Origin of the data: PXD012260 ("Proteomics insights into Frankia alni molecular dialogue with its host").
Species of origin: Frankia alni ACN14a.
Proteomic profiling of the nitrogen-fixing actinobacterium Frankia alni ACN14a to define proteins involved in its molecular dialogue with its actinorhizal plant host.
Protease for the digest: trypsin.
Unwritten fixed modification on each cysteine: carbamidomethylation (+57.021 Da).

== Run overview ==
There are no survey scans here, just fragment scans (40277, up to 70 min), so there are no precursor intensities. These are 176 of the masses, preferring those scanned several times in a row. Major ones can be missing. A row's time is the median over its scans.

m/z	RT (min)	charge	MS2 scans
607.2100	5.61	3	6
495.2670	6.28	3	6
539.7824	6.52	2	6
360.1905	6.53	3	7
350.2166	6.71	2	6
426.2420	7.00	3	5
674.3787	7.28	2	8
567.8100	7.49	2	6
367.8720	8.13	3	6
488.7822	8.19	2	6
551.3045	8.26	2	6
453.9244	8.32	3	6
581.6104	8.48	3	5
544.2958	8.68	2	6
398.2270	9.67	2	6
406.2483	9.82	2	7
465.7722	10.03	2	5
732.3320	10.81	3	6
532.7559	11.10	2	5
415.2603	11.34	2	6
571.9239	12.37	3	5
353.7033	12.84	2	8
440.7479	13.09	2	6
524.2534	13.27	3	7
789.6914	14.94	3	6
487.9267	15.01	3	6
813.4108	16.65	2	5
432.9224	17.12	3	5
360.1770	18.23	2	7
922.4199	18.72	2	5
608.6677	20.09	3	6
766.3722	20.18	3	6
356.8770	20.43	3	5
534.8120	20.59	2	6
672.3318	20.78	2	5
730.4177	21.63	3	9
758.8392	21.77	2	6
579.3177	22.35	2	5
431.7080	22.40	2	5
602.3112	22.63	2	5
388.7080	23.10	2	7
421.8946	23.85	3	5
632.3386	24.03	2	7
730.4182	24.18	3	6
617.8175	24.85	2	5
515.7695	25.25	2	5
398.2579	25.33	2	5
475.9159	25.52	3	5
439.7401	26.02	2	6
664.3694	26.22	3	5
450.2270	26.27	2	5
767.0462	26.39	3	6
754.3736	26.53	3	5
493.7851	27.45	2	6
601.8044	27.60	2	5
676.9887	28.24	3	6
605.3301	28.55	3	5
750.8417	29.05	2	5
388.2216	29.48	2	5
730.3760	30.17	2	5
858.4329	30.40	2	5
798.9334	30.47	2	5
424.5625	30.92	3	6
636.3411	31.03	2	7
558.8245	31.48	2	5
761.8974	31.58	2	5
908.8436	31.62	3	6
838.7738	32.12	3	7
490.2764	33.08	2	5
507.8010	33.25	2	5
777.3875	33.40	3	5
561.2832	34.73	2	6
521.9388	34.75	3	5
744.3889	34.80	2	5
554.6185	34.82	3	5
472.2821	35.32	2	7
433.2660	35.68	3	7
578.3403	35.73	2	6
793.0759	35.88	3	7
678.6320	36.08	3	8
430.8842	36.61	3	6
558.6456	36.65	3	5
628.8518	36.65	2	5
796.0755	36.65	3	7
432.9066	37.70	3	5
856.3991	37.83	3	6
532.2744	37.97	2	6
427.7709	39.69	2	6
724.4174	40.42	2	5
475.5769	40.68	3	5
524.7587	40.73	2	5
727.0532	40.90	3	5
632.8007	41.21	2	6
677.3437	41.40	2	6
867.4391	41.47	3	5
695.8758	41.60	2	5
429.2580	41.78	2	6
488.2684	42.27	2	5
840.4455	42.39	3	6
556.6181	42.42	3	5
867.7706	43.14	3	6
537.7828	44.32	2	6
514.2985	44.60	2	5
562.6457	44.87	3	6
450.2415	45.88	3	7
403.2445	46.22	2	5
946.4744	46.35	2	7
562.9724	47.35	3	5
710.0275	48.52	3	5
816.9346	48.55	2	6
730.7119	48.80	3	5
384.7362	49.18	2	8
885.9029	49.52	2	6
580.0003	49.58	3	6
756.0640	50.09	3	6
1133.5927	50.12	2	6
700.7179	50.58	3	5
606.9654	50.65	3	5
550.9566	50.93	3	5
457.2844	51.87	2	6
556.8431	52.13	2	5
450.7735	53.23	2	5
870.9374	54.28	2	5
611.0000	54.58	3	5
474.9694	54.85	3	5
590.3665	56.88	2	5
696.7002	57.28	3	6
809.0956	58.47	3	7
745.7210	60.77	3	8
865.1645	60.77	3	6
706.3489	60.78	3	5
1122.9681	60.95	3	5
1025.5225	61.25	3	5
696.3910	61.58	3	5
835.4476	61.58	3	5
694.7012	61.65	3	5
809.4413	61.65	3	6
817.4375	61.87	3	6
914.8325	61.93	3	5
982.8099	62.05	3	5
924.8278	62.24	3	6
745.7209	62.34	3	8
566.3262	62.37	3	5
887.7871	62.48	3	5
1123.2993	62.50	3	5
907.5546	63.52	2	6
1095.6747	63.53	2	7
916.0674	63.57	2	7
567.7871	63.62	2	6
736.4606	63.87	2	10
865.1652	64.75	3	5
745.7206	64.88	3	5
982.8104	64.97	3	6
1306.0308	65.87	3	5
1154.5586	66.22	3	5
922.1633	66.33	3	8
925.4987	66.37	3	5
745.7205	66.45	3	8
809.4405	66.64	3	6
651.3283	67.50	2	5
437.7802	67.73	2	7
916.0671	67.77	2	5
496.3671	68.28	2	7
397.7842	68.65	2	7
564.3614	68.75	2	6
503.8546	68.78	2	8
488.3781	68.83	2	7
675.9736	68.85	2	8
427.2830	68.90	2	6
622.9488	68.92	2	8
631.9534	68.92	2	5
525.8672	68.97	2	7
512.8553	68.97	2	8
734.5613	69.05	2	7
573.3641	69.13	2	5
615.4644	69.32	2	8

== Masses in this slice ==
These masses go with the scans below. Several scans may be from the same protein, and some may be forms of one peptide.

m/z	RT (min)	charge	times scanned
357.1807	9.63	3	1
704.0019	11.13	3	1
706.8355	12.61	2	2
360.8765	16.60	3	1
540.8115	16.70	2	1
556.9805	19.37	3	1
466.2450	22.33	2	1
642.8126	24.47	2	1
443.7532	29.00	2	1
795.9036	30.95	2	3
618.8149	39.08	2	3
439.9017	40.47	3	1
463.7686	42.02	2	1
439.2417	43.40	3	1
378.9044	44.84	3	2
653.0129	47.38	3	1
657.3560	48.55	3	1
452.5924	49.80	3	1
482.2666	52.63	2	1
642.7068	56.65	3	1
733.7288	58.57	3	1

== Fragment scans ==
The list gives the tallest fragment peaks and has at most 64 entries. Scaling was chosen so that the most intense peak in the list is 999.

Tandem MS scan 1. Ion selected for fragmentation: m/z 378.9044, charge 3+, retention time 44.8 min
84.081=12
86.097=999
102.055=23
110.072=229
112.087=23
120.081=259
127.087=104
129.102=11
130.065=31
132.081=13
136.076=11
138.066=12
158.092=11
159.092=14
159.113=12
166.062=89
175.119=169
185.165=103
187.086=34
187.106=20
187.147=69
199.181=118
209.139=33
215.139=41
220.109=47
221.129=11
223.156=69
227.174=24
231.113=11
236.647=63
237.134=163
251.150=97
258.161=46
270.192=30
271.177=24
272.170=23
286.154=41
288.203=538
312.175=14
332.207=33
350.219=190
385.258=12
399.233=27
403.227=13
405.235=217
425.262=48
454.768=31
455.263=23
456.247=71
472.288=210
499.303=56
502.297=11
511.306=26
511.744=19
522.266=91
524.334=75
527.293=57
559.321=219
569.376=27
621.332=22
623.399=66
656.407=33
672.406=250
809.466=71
Putative peptide: ILVHLGVDLR
How sure: 0.99
Runners-up: none
Source protein: Transcriptional accessory protein (FRAAL0492, Q0RTD4)
Ions assigned: 175.119 y1, 288.203 y2, 403.227 y3, 502.297 y4, 559.321 y5, 672.406 y6, 809.466 y7, 405.235 y7^2, 454.768 y8^2, 511.306 y9^2, 227.174 b2, 158.092 y1-NH3, 270.192 y2-H2O, 271.177 y2-NH3, 199.181 a2, 209.139 internal VH-CO, 223.156 internal HL-CO, 237.134 internal VH, 251.150 internal HL, 350.219 internal LVH, 86.097 immonium L/I, 110.072 immonium H, 112.087 immonium R-NH3

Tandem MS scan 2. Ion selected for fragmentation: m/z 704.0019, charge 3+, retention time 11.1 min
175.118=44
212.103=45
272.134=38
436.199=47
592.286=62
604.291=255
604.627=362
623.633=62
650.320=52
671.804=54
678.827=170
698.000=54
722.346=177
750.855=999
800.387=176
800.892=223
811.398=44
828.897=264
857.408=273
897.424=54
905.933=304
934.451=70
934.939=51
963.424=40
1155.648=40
Putative peptide: GGAGGPGGVGSGGGAGANRGGGGAGANR
How sure: 0.90
Runners-up: none
Source protein: Transcriptional accessory protein (FRAAL0492, Q0RTD4)
Ions assigned: 175.118 y1, 650.320 y16^2, 678.827 y17^2, 722.346 y18^2, 750.855 y19^2, 800.387 y20^2, 828.897 y21^2, 857.408 y22^2, 905.933 y23^2, 934.451 y24^2, 272.134 y2-NH3, 897.424 y23-NH3^2, 436.199 b7-H2O, 592.286 b9-H2O, 698.000 prec-H2O^3, 212.103 internal GGP, 800.892 y20^2 13C

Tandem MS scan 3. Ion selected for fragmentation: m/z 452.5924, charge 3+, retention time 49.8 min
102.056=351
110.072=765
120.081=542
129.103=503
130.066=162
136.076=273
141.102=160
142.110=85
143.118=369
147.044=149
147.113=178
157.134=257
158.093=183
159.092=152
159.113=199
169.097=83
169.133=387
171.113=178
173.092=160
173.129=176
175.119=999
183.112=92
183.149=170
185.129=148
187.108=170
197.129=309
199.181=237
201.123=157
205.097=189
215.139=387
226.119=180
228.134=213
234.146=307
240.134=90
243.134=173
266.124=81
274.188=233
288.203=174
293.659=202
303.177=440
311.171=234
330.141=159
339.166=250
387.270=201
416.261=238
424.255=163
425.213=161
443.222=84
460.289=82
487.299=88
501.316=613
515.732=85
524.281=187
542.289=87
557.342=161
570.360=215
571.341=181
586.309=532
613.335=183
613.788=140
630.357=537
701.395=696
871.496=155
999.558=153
Putative peptide: VSGIGAGLAENLVR
How sure: 0.99
Runners-up: none
Source protein: Transcriptional accessory protein (FRAAL0492, Q0RTD4)
Ions assigned: 175.119 y1, 274.188 y2, 387.270 y3, 501.316 y4, 630.357 y5, 701.395 y6, 871.496 y8, 999.558 y10, 187.108 b2, 542.289 b7, 158.093 y1-NH3, 613.335 y5-NH3, 169.097 b2-H2O, 226.119 b3-H2O, 524.281 b7-H2O, 159.113 a2, 228.134 internal GIG, 102.056 immonium E

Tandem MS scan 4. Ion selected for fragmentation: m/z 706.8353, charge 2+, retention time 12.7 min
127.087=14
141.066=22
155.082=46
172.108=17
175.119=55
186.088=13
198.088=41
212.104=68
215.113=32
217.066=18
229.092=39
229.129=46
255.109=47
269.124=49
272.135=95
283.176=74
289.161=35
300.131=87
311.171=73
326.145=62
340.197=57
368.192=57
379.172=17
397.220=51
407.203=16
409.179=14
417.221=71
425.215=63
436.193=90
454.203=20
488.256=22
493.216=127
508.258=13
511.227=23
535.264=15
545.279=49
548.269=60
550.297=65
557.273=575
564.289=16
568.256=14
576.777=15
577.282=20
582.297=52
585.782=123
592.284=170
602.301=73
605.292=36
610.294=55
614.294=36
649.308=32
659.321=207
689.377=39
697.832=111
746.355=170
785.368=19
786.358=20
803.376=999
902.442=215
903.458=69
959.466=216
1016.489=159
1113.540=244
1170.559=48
Relative to scan 2, this peptide measures about 697.33 Da lighter. Recurring here: that scan's y1. Shifted by that mass, divided by the ion's charge: that scan's y23^2 to 557.273 (y14^2 here), y24^2 to 585.782 (y15^2 here).
Putative peptide: GGAGGPGGVGSGGGAGANR
How sure: 0.99
Runners-up: none
Source protein: Transcriptional accessory protein (FRAAL0492, Q0RTD4)
Ions assigned: 175.119 y1, 289.161 y2, 417.221 y4, 488.256 y5, 545.279 y6, 602.301 y7, 659.321 y8, 746.355 y9, 803.376 y10, 902.442 y11, 959.466 y12, 1016.489 y13, 1113.540 y14, 557.273 y14^2, 1170.559 y15, 585.782 y15^2, 614.294 y16^2, 186.088 b3, 300.131 b5, 454.203 b7, 511.227 b8, 610.294 b9, 272.135 y2-NH3, 785.368 y10-H2O, 786.358 y10-NH3, 548.269 y14-H2O^2, 576.777 y15-H2O^2, 605.292 y16-H2O^2, 379.172 b6-H2O, 436.193 b7-H2O, 493.216 b8-H2O, 592.284 b9-H2O, 649.308 b10-H2O, 582.297 a9, 697.832 prec-H2O^2, 127.087 internal GP-CO, 155.082 internal GP, 212.104 internal GGP, 269.124 internal GGPG, 311.171 internal PGGV, 368.192 internal PGGVG, 577.282 y15-H2O^2 13C

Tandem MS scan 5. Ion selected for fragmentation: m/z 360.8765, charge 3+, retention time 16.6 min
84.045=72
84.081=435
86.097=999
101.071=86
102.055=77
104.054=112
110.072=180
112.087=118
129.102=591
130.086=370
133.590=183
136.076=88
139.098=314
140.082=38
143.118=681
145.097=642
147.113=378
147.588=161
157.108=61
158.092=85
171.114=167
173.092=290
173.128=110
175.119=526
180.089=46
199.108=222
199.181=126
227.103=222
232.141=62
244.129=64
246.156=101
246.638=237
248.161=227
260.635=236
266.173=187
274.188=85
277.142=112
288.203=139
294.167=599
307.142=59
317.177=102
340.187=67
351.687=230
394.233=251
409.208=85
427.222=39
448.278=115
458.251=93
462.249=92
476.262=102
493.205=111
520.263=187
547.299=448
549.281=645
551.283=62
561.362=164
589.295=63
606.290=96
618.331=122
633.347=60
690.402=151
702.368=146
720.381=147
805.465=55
Putative peptide: RHPELSLTK
How sure: 0.99
Runners-up: none
Source protein: Transcriptional accessory protein (FRAAL0492, Q0RTD4)
Ions assigned: 147.113 y1, 248.161 y2, 448.278 y4, 561.362 y5, 690.402 y6, 394.233 y7^2, 294.167 b2, 147.588 b2^2, 520.263 b4, 260.635 b4^2, 633.347 b5, 317.177 b5^2, 720.381 b6, 129.102 y1-H2O, 130.086 y1-NH3, 277.142 b2-NH3, 702.368 b6-H2O, 351.687 b6-H2O^2, 266.173 a2, 340.187 internal PEL, 427.222 internal PELS, 84.045 immonium E-H2O, 84.081 immonium K-NH3, 86.097 immonium L/I, 102.055 immonium E, 110.072 immonium H, 112.087 immonium R-NH3

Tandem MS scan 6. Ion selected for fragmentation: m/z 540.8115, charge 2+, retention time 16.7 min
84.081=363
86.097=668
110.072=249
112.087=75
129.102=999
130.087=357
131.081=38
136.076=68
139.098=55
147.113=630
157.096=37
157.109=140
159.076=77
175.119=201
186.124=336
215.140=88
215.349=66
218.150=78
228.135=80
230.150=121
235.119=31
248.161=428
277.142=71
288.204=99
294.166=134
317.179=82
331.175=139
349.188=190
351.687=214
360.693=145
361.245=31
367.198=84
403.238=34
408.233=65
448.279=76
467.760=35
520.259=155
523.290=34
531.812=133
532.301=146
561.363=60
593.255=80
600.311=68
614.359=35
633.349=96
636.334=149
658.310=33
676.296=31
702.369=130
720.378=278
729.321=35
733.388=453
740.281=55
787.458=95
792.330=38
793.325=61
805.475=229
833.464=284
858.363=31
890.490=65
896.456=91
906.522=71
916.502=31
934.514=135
Same neutral mass as scan 5, at another charge and at about the same time. The peaks in common include scan 5's b4, b5, b5^2, b6, y1, y2, y4 and y5.
Putative peptide: RHPELSLTK
How sure: 0.99
Runners-up: none
Source protein: Transcriptional accessory protein (FRAAL0492, Q0RTD4)
Ions assigned: 147.113 y1, 248.161 y2, 361.245 y3, 448.279 y4, 561.363 y5, 787.458 y7, 294.166 b2, 520.259 b4, 633.349 b5, 317.179 b5^2, 720.378 b6, 360.693 b6^2, 833.464 b7, 934.514 b8, 467.760 b8^2, 129.102 y1-H2O, 130.087 y1-NH3, 230.150 y2-H2O, 277.142 b2-NH3, 702.369 b6-H2O, 351.687 b6-H2O^2, 408.233 b7-H2O^2, 916.502 b8-H2O, 906.522 a8, 531.812 prec-H2O^2, 532.301 prec-NH3^2, 215.140 internal LT, 235.119 internal HP, 84.081 immonium K-NH3, 86.097 immonium L/I, 110.072 immonium H, 112.087 immonium R-NH3

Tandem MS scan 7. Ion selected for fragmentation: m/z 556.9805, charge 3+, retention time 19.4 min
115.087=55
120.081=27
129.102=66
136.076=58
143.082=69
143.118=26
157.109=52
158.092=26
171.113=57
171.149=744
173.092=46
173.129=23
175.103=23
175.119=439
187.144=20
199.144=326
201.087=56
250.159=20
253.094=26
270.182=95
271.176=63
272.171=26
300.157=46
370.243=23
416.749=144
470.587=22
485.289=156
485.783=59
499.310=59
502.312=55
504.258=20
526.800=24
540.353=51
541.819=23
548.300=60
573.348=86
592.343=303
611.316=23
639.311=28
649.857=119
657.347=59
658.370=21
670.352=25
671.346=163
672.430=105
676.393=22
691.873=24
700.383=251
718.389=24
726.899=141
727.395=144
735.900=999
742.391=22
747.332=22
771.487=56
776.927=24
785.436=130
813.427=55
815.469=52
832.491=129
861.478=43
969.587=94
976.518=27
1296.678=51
Putative peptide: VVATDTIHPHVPARR
How sure: 0.99
Runners-up: none
Source protein: Transcriptional accessory protein (FRAAL0492, Q0RTD4)
Ions assigned: 175.119 y1, 499.310 y4, 250.159 y4^2, 832.491 y7, 416.749 y7^2, 541.819 y9^2, 592.343 y10^2, 649.857 y11^2, 735.900 y13^2, 785.436 y14^2, 199.144 b2, 270.182 b3, 700.383 b7, 157.109 y1-H2O, 158.092 y1-NH3, 815.469 y7-NH3, 691.873 y12-NH3^2, 726.899 y13-H2O^2, 776.927 y14-NH3^2, 171.149 a2, 143.118 internal VA-CO, 171.113 internal VA, 173.092 internal AT, 727.395 y13-H2O^2 13C

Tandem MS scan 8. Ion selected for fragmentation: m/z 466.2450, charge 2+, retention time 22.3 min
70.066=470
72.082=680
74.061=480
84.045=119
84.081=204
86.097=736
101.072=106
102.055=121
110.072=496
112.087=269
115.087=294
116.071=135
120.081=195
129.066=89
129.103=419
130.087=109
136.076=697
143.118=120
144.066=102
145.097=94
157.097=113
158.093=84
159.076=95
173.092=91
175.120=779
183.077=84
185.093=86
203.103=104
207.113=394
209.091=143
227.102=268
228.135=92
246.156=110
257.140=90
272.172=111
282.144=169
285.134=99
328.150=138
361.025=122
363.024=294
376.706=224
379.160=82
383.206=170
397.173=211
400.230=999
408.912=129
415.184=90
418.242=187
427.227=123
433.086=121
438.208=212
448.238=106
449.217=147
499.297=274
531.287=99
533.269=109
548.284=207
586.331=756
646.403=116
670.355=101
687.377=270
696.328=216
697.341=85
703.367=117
Putative peptide: [Acetyl]-TTTSVPQR
How sure: 0.99
Runners-up: none
Source protein: Transcriptional accessory protein (FRAAL0492, Q0RTD4)
Ions assigned: 175.120 y1, 400.230 y3, 499.297 y4, 586.331 y5, 687.377 y6, 144.066 b1, 158.093 y1-NH3, 383.206 y3-NH3, 670.355 y6-NH3, 227.102 b2-H2O, 328.150 b3-H2O, 415.184 b4-H2O, 116.071 a1, 70.066 immonium P, 72.082 immonium V, 74.061 immonium T, 84.045 immonium Q-NH3, 101.072 immonium Q, 112.087 immonium R-NH3

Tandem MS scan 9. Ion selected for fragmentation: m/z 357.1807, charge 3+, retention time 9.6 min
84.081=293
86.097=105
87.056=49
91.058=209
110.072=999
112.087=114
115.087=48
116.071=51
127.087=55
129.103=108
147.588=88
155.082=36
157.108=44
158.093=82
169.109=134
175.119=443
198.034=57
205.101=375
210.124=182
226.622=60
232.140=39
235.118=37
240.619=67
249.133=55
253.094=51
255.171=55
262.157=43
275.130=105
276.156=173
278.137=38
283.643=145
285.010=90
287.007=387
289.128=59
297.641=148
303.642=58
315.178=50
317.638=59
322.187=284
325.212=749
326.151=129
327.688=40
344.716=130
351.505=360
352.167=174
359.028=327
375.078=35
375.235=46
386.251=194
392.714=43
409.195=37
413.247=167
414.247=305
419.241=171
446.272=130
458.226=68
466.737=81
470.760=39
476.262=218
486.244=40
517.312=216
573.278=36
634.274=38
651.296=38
Putative peptide: HRDANGPFR
How sure: 0.99
Runners-up: none
Source protein: Transcriptional accessory protein (FRAAL0492, Q0RTD4)
Ions assigned: 175.119 y1, 322.187 y2, 419.241 y3, 210.124 y3^2, 476.262 y4, 466.737 y8^2, 147.588 b2^2, 409.195 b3, 205.101 b3^2, 240.619 b4^2, 297.641 b5^2, 651.296 b6, 326.151 b6^2, 157.108 y1-H2O, 158.093 y1-NH3, 573.278 y5-NH3, 458.226 y8-NH3^2, 276.156 b2-H2O, 289.128 b5-NH3^2, 634.274 b6-NH3, 317.638 b6-NH3^2, 351.505 prec-NH3^3, 127.087 internal GP-CO, 155.082 internal GP, 87.056 immonium N, 110.072 immonium H, 112.087 immonium R-NH3
Apparently also in the isolation window: RASVHAASLR, 3+, precursor 356.54. Ions: 315.178 b3, 375.235 y3, 414.247 b4, 446.272 y4, 517.312 y5

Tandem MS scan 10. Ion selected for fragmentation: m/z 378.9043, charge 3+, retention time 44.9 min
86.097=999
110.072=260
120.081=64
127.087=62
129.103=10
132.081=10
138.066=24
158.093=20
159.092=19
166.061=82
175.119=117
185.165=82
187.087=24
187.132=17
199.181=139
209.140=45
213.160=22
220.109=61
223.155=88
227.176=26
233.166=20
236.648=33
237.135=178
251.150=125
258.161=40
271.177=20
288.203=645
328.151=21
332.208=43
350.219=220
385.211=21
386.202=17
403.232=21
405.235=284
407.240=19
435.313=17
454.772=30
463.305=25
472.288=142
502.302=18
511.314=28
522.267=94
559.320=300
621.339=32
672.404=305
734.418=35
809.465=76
Same precursor as scan 1 and at about the same time. Recurring here: scan 1's y3, y4, y5, y6, y7, y7^2, y8^2 and y9^2.
Putative peptide: ILVHLGVDLR
How sure: 0.99
Runners-up: none
Source protein: Transcriptional accessory protein (FRAAL0492, Q0RTD4)
Ions assigned: 175.119 y1, 288.203 y2, 403.232 y3, 502.302 y4, 559.320 y5, 672.404 y6, 809.465 y7, 405.235 y7^2, 454.772 y8^2, 511.314 y9^2, 227.176 b2, 463.305 b4, 158.093 y1-NH3, 271.177 y2-NH3, 386.202 y3-NH3, 199.181 a2, 185.165 internal LV-CO, 209.140 internal VH-CO, 213.160 internal LV, 223.155 internal HL-CO, 237.135 internal VH, 251.150 internal HL, 350.219 internal LVH, 385.211 internal LGVD, 407.240 internal VHLG, 86.097 immonium L/I, 110.072 immonium H

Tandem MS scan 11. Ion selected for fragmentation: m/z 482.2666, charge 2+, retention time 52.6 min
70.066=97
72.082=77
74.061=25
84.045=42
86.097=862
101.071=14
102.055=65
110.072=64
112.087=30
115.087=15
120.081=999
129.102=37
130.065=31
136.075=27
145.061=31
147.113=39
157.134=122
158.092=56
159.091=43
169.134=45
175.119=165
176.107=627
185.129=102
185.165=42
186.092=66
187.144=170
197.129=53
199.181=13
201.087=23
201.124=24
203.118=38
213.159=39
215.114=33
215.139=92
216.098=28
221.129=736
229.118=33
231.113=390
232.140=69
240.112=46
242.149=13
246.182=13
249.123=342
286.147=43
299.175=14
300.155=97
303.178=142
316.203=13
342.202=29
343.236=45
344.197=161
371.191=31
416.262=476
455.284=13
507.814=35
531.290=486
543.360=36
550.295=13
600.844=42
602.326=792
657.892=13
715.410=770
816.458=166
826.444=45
Putative peptide: FTLADLAGR
How sure: 0.99
Runners-up: none
Source protein: HTH tetR-type domain-containing protein (FRAAL2793, Q0RM15)
Ions assigned: 175.119 y1, 232.140 y2, 303.178 y3, 416.262 y4, 531.290 y5, 602.326 y6, 715.410 y7, 816.458 y8, 249.123 b2, 158.092 y1-NH3, 215.114 y2-NH3, 231.113 b2-H2O, 344.197 b3-H2O, 221.129 a2, 157.134 internal LA-CO, 185.129 internal LA, 187.144 internal TL-CO, 197.129 internal TL-H2O, 201.124 internal DL-CO, 215.139 internal TL, 229.118 internal DL, 242.149 internal LAG, 300.155 internal LAD, 371.191 internal ADLA, 74.061 immonium T, 86.097 immonium L/I, 112.087 immonium R-NH3, 120.081 immonium F

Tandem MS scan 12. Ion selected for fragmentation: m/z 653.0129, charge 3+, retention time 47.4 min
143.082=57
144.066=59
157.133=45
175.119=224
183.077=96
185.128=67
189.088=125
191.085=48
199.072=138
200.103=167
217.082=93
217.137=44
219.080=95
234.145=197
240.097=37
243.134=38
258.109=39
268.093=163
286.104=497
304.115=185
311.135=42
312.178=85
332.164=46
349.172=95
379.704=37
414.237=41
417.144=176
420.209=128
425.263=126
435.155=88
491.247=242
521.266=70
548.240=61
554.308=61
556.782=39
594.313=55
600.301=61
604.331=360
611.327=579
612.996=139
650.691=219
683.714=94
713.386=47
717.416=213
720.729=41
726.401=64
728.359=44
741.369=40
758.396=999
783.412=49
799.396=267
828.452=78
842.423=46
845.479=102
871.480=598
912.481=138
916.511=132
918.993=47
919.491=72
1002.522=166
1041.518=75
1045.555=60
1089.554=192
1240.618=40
Putative peptide: AQGKLDDALEAQILAADSK
How sure: 0.99
Runners-up: none
Source protein: Transcriptional accessory protein (FRAAL0492, Q0RTD4)
Ions assigned: 234.145 y2, 349.172 y3, 420.209 y4, 491.247 y5, 604.331 y6, 717.416 y7, 845.479 y8, 916.511 y9, 1045.555 y10, 200.103 b2, 728.359 b7, 799.396 b8, 912.481 b9, 1041.518 b10, 521.266 b10^2, 556.782 b11^2, 1240.618 b12, 828.452 y8-NH3, 414.237 y8-H2O^2, 183.077 b2-NH3, 240.097 b3-NH3, 258.109 internal AAD

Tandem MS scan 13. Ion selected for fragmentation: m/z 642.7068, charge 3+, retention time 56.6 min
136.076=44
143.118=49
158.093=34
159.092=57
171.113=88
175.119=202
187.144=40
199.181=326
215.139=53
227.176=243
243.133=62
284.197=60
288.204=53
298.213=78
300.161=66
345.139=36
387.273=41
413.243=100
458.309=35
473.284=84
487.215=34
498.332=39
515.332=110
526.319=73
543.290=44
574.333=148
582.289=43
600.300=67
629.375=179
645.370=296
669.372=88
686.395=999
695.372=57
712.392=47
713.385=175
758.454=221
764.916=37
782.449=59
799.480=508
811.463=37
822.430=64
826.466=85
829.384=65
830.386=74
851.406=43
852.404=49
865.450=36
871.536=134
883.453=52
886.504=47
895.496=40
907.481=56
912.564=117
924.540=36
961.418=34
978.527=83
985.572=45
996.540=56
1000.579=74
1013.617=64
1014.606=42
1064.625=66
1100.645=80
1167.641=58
Putative peptide: ILAATGGELSTLIGNGAVLR
How sure: 0.99
Runners-up: none
Source protein: Transcriptional accessory protein (FRAAL0492, Q0RTD4)
Ions assigned: 175.119 y1, 288.204 y2, 387.273 y3, 458.309 y4, 515.332 y5, 629.375 y6, 686.395 y7, 799.480 y8, 912.564 y9, 1013.617 y10, 1100.645 y11, 227.176 b2, 298.213 b3, 713.385 b8, 826.466 b9, 158.093 y1-NH3, 669.372 y7-NH3, 782.449 y8-NH3, 695.372 b8-H2O, 895.496 b10-H2O, 996.540 b11-H2O, 199.181 a2, 143.118 internal IG-CO, 171.113 internal IG, 187.144 internal TL-CO, 215.139 internal TL, 243.133 internal EL, 284.197 internal LIG, 345.139 internal TGGE
Apparently also in the isolation window: VDGTSNSVGWLVWHLTR, 3+, precursor 643.00. Ions: 712.392 y5, 811.463 y6, 924.540 y7, 1167.641 y9

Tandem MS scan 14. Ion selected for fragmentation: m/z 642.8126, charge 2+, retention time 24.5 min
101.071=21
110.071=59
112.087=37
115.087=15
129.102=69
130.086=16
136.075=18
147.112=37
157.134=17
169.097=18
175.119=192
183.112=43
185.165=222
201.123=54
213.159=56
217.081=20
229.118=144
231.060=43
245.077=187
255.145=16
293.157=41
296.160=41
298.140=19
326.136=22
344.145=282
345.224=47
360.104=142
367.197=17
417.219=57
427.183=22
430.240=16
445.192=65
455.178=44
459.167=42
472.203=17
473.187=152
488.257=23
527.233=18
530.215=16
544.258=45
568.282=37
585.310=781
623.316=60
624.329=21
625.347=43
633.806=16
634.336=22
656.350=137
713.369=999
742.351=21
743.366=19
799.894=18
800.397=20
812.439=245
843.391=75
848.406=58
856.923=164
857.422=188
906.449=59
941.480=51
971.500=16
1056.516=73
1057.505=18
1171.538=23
Putative peptide: LDDEVGAPAGGAGR
How sure: 0.99
Runners-up: none
Source protein: Transcriptional accessory protein (FRAAL0492, Q0RTD4)
Ions assigned: 175.119 y1, 417.219 y5, 488.257 y6, 585.310 y7, 293.157 y7^2, 656.350 y8, 713.369 y9, 812.439 y10, 941.480 y11, 1056.516 y12, 1171.538 y13, 229.118 b2, 344.145 b3, 473.187 b4, 568.282 y7-NH3, 326.136 b3-H2O, 455.178 b4-H2O, 201.123 a2, 445.192 a4, 633.806 prec-H2O^2, 169.097 internal AP, 217.081 internal DE-CO, 231.060 internal DD, 245.077 internal DE, 360.104 internal DDE, 112.087 immonium R-NH3

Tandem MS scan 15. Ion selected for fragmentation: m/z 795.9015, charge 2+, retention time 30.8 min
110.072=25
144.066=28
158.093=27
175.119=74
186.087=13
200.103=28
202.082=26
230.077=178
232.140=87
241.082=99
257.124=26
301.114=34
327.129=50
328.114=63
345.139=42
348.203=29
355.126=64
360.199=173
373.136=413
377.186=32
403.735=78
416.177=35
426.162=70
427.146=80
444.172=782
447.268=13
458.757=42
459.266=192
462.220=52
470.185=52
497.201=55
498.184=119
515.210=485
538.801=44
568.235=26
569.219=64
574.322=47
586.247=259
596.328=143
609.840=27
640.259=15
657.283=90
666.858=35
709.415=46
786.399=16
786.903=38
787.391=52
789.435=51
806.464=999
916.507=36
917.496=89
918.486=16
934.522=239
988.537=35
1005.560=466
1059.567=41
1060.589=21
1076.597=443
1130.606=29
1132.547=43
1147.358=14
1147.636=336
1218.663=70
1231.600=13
Putative peptide: not identified

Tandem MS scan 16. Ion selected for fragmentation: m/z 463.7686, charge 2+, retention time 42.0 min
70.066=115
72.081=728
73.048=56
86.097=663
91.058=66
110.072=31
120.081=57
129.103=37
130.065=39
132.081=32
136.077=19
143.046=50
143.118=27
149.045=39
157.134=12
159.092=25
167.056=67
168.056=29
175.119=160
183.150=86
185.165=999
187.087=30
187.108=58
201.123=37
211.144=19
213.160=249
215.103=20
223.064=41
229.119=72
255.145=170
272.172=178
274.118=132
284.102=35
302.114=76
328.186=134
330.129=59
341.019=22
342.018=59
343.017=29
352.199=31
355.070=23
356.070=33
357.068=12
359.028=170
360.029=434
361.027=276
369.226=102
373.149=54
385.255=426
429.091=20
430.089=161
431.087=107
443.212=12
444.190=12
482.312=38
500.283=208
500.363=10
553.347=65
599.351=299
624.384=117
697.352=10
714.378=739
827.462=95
Putative peptide: VLDVDIPR
How sure: 0.99
Runners-up: none
Source protein: Transcriptional accessory protein (FRAAL0492, Q0RTD4)
Ions assigned: 175.119 y1, 272.172 y2, 385.255 y3, 500.283 y4, 599.351 y5, 714.378 y6, 827.462 y7, 213.160 b2, 328.186 b3, 255.145 y2-NH3, 697.352 y6-NH3, 185.165 a2, 183.150 internal IP-CO, 187.108 internal DV-CO, 201.123 internal LD-CO, 211.144 internal IP, 215.103 internal DV, 229.119 internal LD, 330.129 internal DVD, 443.212 internal LDVD, 70.066 immonium P, 72.081 immonium V, 86.097 immonium L/I

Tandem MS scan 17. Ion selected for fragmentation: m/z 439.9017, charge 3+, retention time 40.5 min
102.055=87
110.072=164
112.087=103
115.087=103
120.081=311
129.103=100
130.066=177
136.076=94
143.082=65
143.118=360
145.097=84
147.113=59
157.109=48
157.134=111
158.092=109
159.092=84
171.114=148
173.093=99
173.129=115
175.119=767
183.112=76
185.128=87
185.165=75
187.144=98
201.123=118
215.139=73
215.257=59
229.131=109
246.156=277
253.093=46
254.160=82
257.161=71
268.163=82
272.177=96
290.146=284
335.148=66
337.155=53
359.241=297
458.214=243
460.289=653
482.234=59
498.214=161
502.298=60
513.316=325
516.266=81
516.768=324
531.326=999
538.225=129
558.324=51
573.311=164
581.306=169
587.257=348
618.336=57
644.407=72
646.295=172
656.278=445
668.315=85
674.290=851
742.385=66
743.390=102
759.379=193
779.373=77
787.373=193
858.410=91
Putative peptide: RWDESIATLAR
How sure: 0.99
Runners-up: none
Source protein: Transcriptional accessory protein (FRAAL0492, Q0RTD4)
Ions assigned: 175.119 y1, 246.156 y2, 359.241 y3, 460.289 y4, 531.326 y5, 644.407 y6, 458.214 b3, 587.257 b4, 674.290 b5, 787.373 b6, 858.410 b7, 157.109 y1-H2O, 158.092 y1-NH3, 229.131 y2-NH3, 513.316 y5-H2O, 257.161 y5-H2O^2, 656.278 b5-H2O, 646.295 a5, 759.379 a6, 145.097 internal AT-CO, 157.134 internal IA-CO, 173.093 internal AT, 173.129 internal SI-CO, 183.112 internal SI-H2O, 185.128 internal IA, 187.144 internal TL-CO, 201.123 internal SI, 215.139 internal TL, 102.055 immonium E, 112.087 immonium R-NH3, 159.092 immonium W

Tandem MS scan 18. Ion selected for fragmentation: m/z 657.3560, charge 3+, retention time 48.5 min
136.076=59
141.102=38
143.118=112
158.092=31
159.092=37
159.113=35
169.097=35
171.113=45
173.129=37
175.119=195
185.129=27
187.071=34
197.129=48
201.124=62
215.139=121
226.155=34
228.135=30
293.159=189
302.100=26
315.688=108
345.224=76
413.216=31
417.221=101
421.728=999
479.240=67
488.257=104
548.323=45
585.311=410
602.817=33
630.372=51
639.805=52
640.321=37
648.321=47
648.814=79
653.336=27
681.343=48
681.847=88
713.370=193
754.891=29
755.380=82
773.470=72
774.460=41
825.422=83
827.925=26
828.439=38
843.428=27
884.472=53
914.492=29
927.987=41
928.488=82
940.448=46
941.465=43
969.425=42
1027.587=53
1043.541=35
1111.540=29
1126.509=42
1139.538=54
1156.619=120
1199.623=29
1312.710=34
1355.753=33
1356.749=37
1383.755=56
Putative peptide: ISLTLRLDDEVGAPAGGAGR picked at isotope +2
How sure: 0.99
Runners-up: none
Source protein: Transcriptional accessory protein (FRAAL0492, Q0RTD4)
Ions assigned: 175.119 y1, 417.221 y5, 488.257 y6, 585.311 y7, 293.159 y7^2, 713.370 y9, 827.925 y17^2, 884.472 y18^2, 927.987 y19^2, 201.124 b2, 1027.587 b9, 1156.619 b10, 1312.710 b12, 1383.755 b13, 158.092 y1-NH3, 173.129 a2, 1355.753 a13, 228.135 internal VGA, 928.488 y19^2 13C, 1356.749 a13 13C

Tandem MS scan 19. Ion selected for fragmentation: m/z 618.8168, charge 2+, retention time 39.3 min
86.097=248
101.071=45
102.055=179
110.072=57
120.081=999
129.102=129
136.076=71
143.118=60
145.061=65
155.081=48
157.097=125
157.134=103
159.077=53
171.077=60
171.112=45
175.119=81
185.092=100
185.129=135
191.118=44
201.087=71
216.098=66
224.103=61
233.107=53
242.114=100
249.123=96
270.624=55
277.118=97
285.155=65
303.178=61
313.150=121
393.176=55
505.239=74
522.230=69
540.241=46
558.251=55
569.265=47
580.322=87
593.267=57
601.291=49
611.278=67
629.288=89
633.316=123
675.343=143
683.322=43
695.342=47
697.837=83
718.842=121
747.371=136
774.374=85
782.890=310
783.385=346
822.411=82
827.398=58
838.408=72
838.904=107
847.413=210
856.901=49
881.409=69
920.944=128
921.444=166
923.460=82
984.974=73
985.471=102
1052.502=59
Putative peptide: IAETFGISDAGR
How sure: 0.99
Runners-up: none
Source protein: Transcriptional accessory protein (FRAAL0492, Q0RTD4)
Ions assigned: 175.119 y1, 303.178 y3, 505.239 y5, 675.343 y7, 822.411 y8, 923.460 y9, 1052.502 y10, 185.129 b2, 157.134 a2, 86.097 immonium L/I, 102.055 immonium E, 120.081 immonium F

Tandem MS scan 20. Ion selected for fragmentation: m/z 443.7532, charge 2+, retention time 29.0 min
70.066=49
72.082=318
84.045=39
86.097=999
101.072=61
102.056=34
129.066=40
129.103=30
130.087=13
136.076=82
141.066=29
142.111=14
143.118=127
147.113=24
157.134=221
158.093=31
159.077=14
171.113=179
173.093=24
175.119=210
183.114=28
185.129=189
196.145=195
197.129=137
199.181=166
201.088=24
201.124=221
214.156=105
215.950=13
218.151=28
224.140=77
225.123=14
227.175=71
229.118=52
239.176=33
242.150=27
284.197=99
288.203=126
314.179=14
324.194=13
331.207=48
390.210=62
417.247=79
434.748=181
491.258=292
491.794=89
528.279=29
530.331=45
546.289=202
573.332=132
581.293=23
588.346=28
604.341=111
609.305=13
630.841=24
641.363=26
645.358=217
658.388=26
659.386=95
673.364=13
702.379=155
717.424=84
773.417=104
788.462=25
Putative peptide: IAEELGVR
How sure: 0.85
Runners-up: QIVEELR, probability 0.10
Another sequence also explains some of the peaks.
Source protein: Transcriptional accessory protein (FRAAL0492, Q0RTD4)
Ions assigned for the first candidate: 175.119 y1, 331.207 y3, 573.332 y5, 702.379 y6, 773.417 y7, 185.129 b2, 158.093 y1-NH3, 314.179 y3-NH3, 157.134 a2, 434.748 prec-H2O^2, 173.093 internal AE-CO, 201.088 internal AE, 72.082 immonium V, 84.045 immonium E-H2O, 86.097 immonium L/I, 102.056 immonium E
Apparently also in the isolation window: VALITGGTR, 2+, precursor 444.27. Ions: 171.113 b2, 284.197 b3, 390.210 y4, 491.258 y5, 604.341 y6, 717.424 y7, 788.462 y8

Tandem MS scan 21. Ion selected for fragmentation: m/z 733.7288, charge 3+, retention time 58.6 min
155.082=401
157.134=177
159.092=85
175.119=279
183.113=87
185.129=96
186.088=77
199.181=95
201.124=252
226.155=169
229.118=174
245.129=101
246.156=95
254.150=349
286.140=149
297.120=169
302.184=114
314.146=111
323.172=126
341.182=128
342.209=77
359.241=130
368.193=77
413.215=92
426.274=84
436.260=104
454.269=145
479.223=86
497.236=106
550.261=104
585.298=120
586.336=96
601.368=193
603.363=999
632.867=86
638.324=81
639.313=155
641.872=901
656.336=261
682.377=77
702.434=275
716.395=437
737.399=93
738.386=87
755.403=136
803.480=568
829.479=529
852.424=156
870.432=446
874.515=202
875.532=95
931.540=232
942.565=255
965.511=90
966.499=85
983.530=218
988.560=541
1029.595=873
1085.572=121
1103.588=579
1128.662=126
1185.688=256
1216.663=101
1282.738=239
Putative peptide: QGQVTAAVDLLDGGATVPFIAR
How sure: 0.99
Runners-up: none
Source protein: Transcriptional accessory protein (FRAAL0492, Q0RTD4)
Ions assigned: 175.119 y1, 246.156 y2, 359.241 y3, 603.363 y5, 302.184 y5^2, 702.434 y6, 803.480 y7, 874.515 y8, 931.540 y9, 988.560 y10, 1103.588 y11, 1216.663 y12, 186.088 b2, 314.146 b3, 413.215 b4, 585.298 b6, 656.336 b7, 755.403 b8, 870.432 b9, 586.336 y5-NH3, 1085.572 y11-H2O, 297.120 b3-NH3, 497.236 b5-NH3, 638.324 b7-H2O, 639.313 b7-NH3, 737.399 b8-H2O, 738.386 b8-NH3, 852.424 b9-H2O, 965.511 b10-H2O, 966.499 b10-NH3, 157.134 internal IA-CO, 183.113 internal VT-H2O, 185.129 internal IA, 201.124 internal VT, 229.118 internal DL, 245.129 internal PF, 286.140 internal AVD

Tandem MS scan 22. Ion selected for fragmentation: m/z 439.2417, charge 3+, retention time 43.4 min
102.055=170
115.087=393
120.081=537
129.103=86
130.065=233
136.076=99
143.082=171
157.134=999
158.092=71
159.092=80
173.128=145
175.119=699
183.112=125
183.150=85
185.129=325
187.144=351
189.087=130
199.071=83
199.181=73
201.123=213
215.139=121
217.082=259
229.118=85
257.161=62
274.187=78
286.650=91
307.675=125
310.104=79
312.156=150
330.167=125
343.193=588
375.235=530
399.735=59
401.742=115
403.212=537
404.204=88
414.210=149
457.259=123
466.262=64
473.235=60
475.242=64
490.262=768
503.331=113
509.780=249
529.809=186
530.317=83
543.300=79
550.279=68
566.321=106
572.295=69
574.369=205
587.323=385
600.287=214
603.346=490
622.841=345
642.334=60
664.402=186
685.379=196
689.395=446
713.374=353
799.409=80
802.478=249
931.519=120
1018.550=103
Putative peptide: AADRWLLDTVR
How sure: 0.99
Runners-up: none
Source protein: Transcriptional accessory protein (FRAAL0492, Q0RTD4)
Ions assigned: 175.119 y1, 274.187 y2, 375.235 y3, 490.262 y4, 603.346 y5, 529.809 y8^2, 587.323 y9^2, 622.841 y10^2, 143.082 b2, 414.210 b4, 600.287 b5, 713.374 b6, 158.092 y1-NH3, 257.161 y2-NH3, 473.235 y4-NH3, 115.087 a2, 572.295 a5, 685.379 a6, 312.156 internal LDT-H2O, 330.167 internal LDT, 159.092 immonium W
Apparently also in the isolation window: AILSEIDASLKR, 3+, precursor 439.26. Ions: 185.129 b2, 503.331 y4, 574.369 y5, 689.395 y6, 802.478 y7, 931.519 y8, 1018.550 y9

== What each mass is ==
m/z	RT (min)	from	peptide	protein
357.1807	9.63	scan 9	HRDANGPFR	Transcriptional accessory protein (Q0RTD4)
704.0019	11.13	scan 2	GGAGGPGGVGSGGGAGANRGGGGAGANR	Transcriptional accessory protein (Q0RTD4)
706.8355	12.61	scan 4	GGAGGPGGVGSGGGAGANR	Transcriptional accessory protein (Q0RTD4)
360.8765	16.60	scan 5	RHPELSLTK	Transcriptional accessory protein (Q0RTD4)
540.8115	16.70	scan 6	RHPELSLTK	Transcriptional accessory protein (Q0RTD4)
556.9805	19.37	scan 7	VVATDTIHPHVPARR	Transcriptional accessory protein (Q0RTD4)
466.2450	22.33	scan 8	[Acetyl]-TTTSVPQR	Transcriptional accessory protein (Q0RTD4)
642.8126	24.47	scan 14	LDDEVGAPAGGAGR	Transcriptional accessory protein (Q0RTD4)
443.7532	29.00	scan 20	IAEELGVR	Transcriptional accessory protein (Q0RTD4)
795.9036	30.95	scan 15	unlabelled	-
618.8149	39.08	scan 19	IAETFGISDAGR	Transcriptional accessory protein (Q0RTD4)
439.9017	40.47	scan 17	RWDESIATLAR	Transcriptional accessory protein (Q0RTD4)
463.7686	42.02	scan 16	VLDVDIPR	Transcriptional accessory protein (Q0RTD4)
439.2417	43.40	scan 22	AADRWLLDTVR	Transcriptional accessory protein (Q0RTD4)
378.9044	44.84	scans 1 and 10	ILVHLGVDLR	Transcriptional accessory protein (Q0RTD4)
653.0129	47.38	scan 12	AQGKLDDALEAQILAADSK	Transcriptional accessory protein (Q0RTD4)
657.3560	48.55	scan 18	ISLTLRLDDEVGAPAGGAGR picked at isotope +2	Transcriptional accessory protein (Q0RTD4)
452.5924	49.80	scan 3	VSGIGAGLAENLVR	Transcriptional accessory protein (Q0RTD4)
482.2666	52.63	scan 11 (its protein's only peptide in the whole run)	FTLADLAGR	HTH tetR-type domain-containing protein (Q0RM15) (rests on one peptide)
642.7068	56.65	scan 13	ILAATGGELSTLIGNGAVLR	Transcriptional accessory protein (Q0RTD4)
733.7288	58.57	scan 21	QGQVTAAVDLLDGGATVPFIAR	Transcriptional accessory protein (Q0RTD4)

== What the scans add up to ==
- Scans 1, 2, 3, 4, 5, 6, 7, 8, 9, 10, 12, 13, 14, 16, 17, 18, 19, 20, 21 and 22: 18 peptides of Transcriptional accessory protein (FRAAL0492, Q0RTD4). These scans cover residues 2-9, 15-44, 84-102, 267-289, 296-305, 360-384, 415-423, 520-542, 590-609, 716-723, 726-745 and 826-853 of its 895 residues.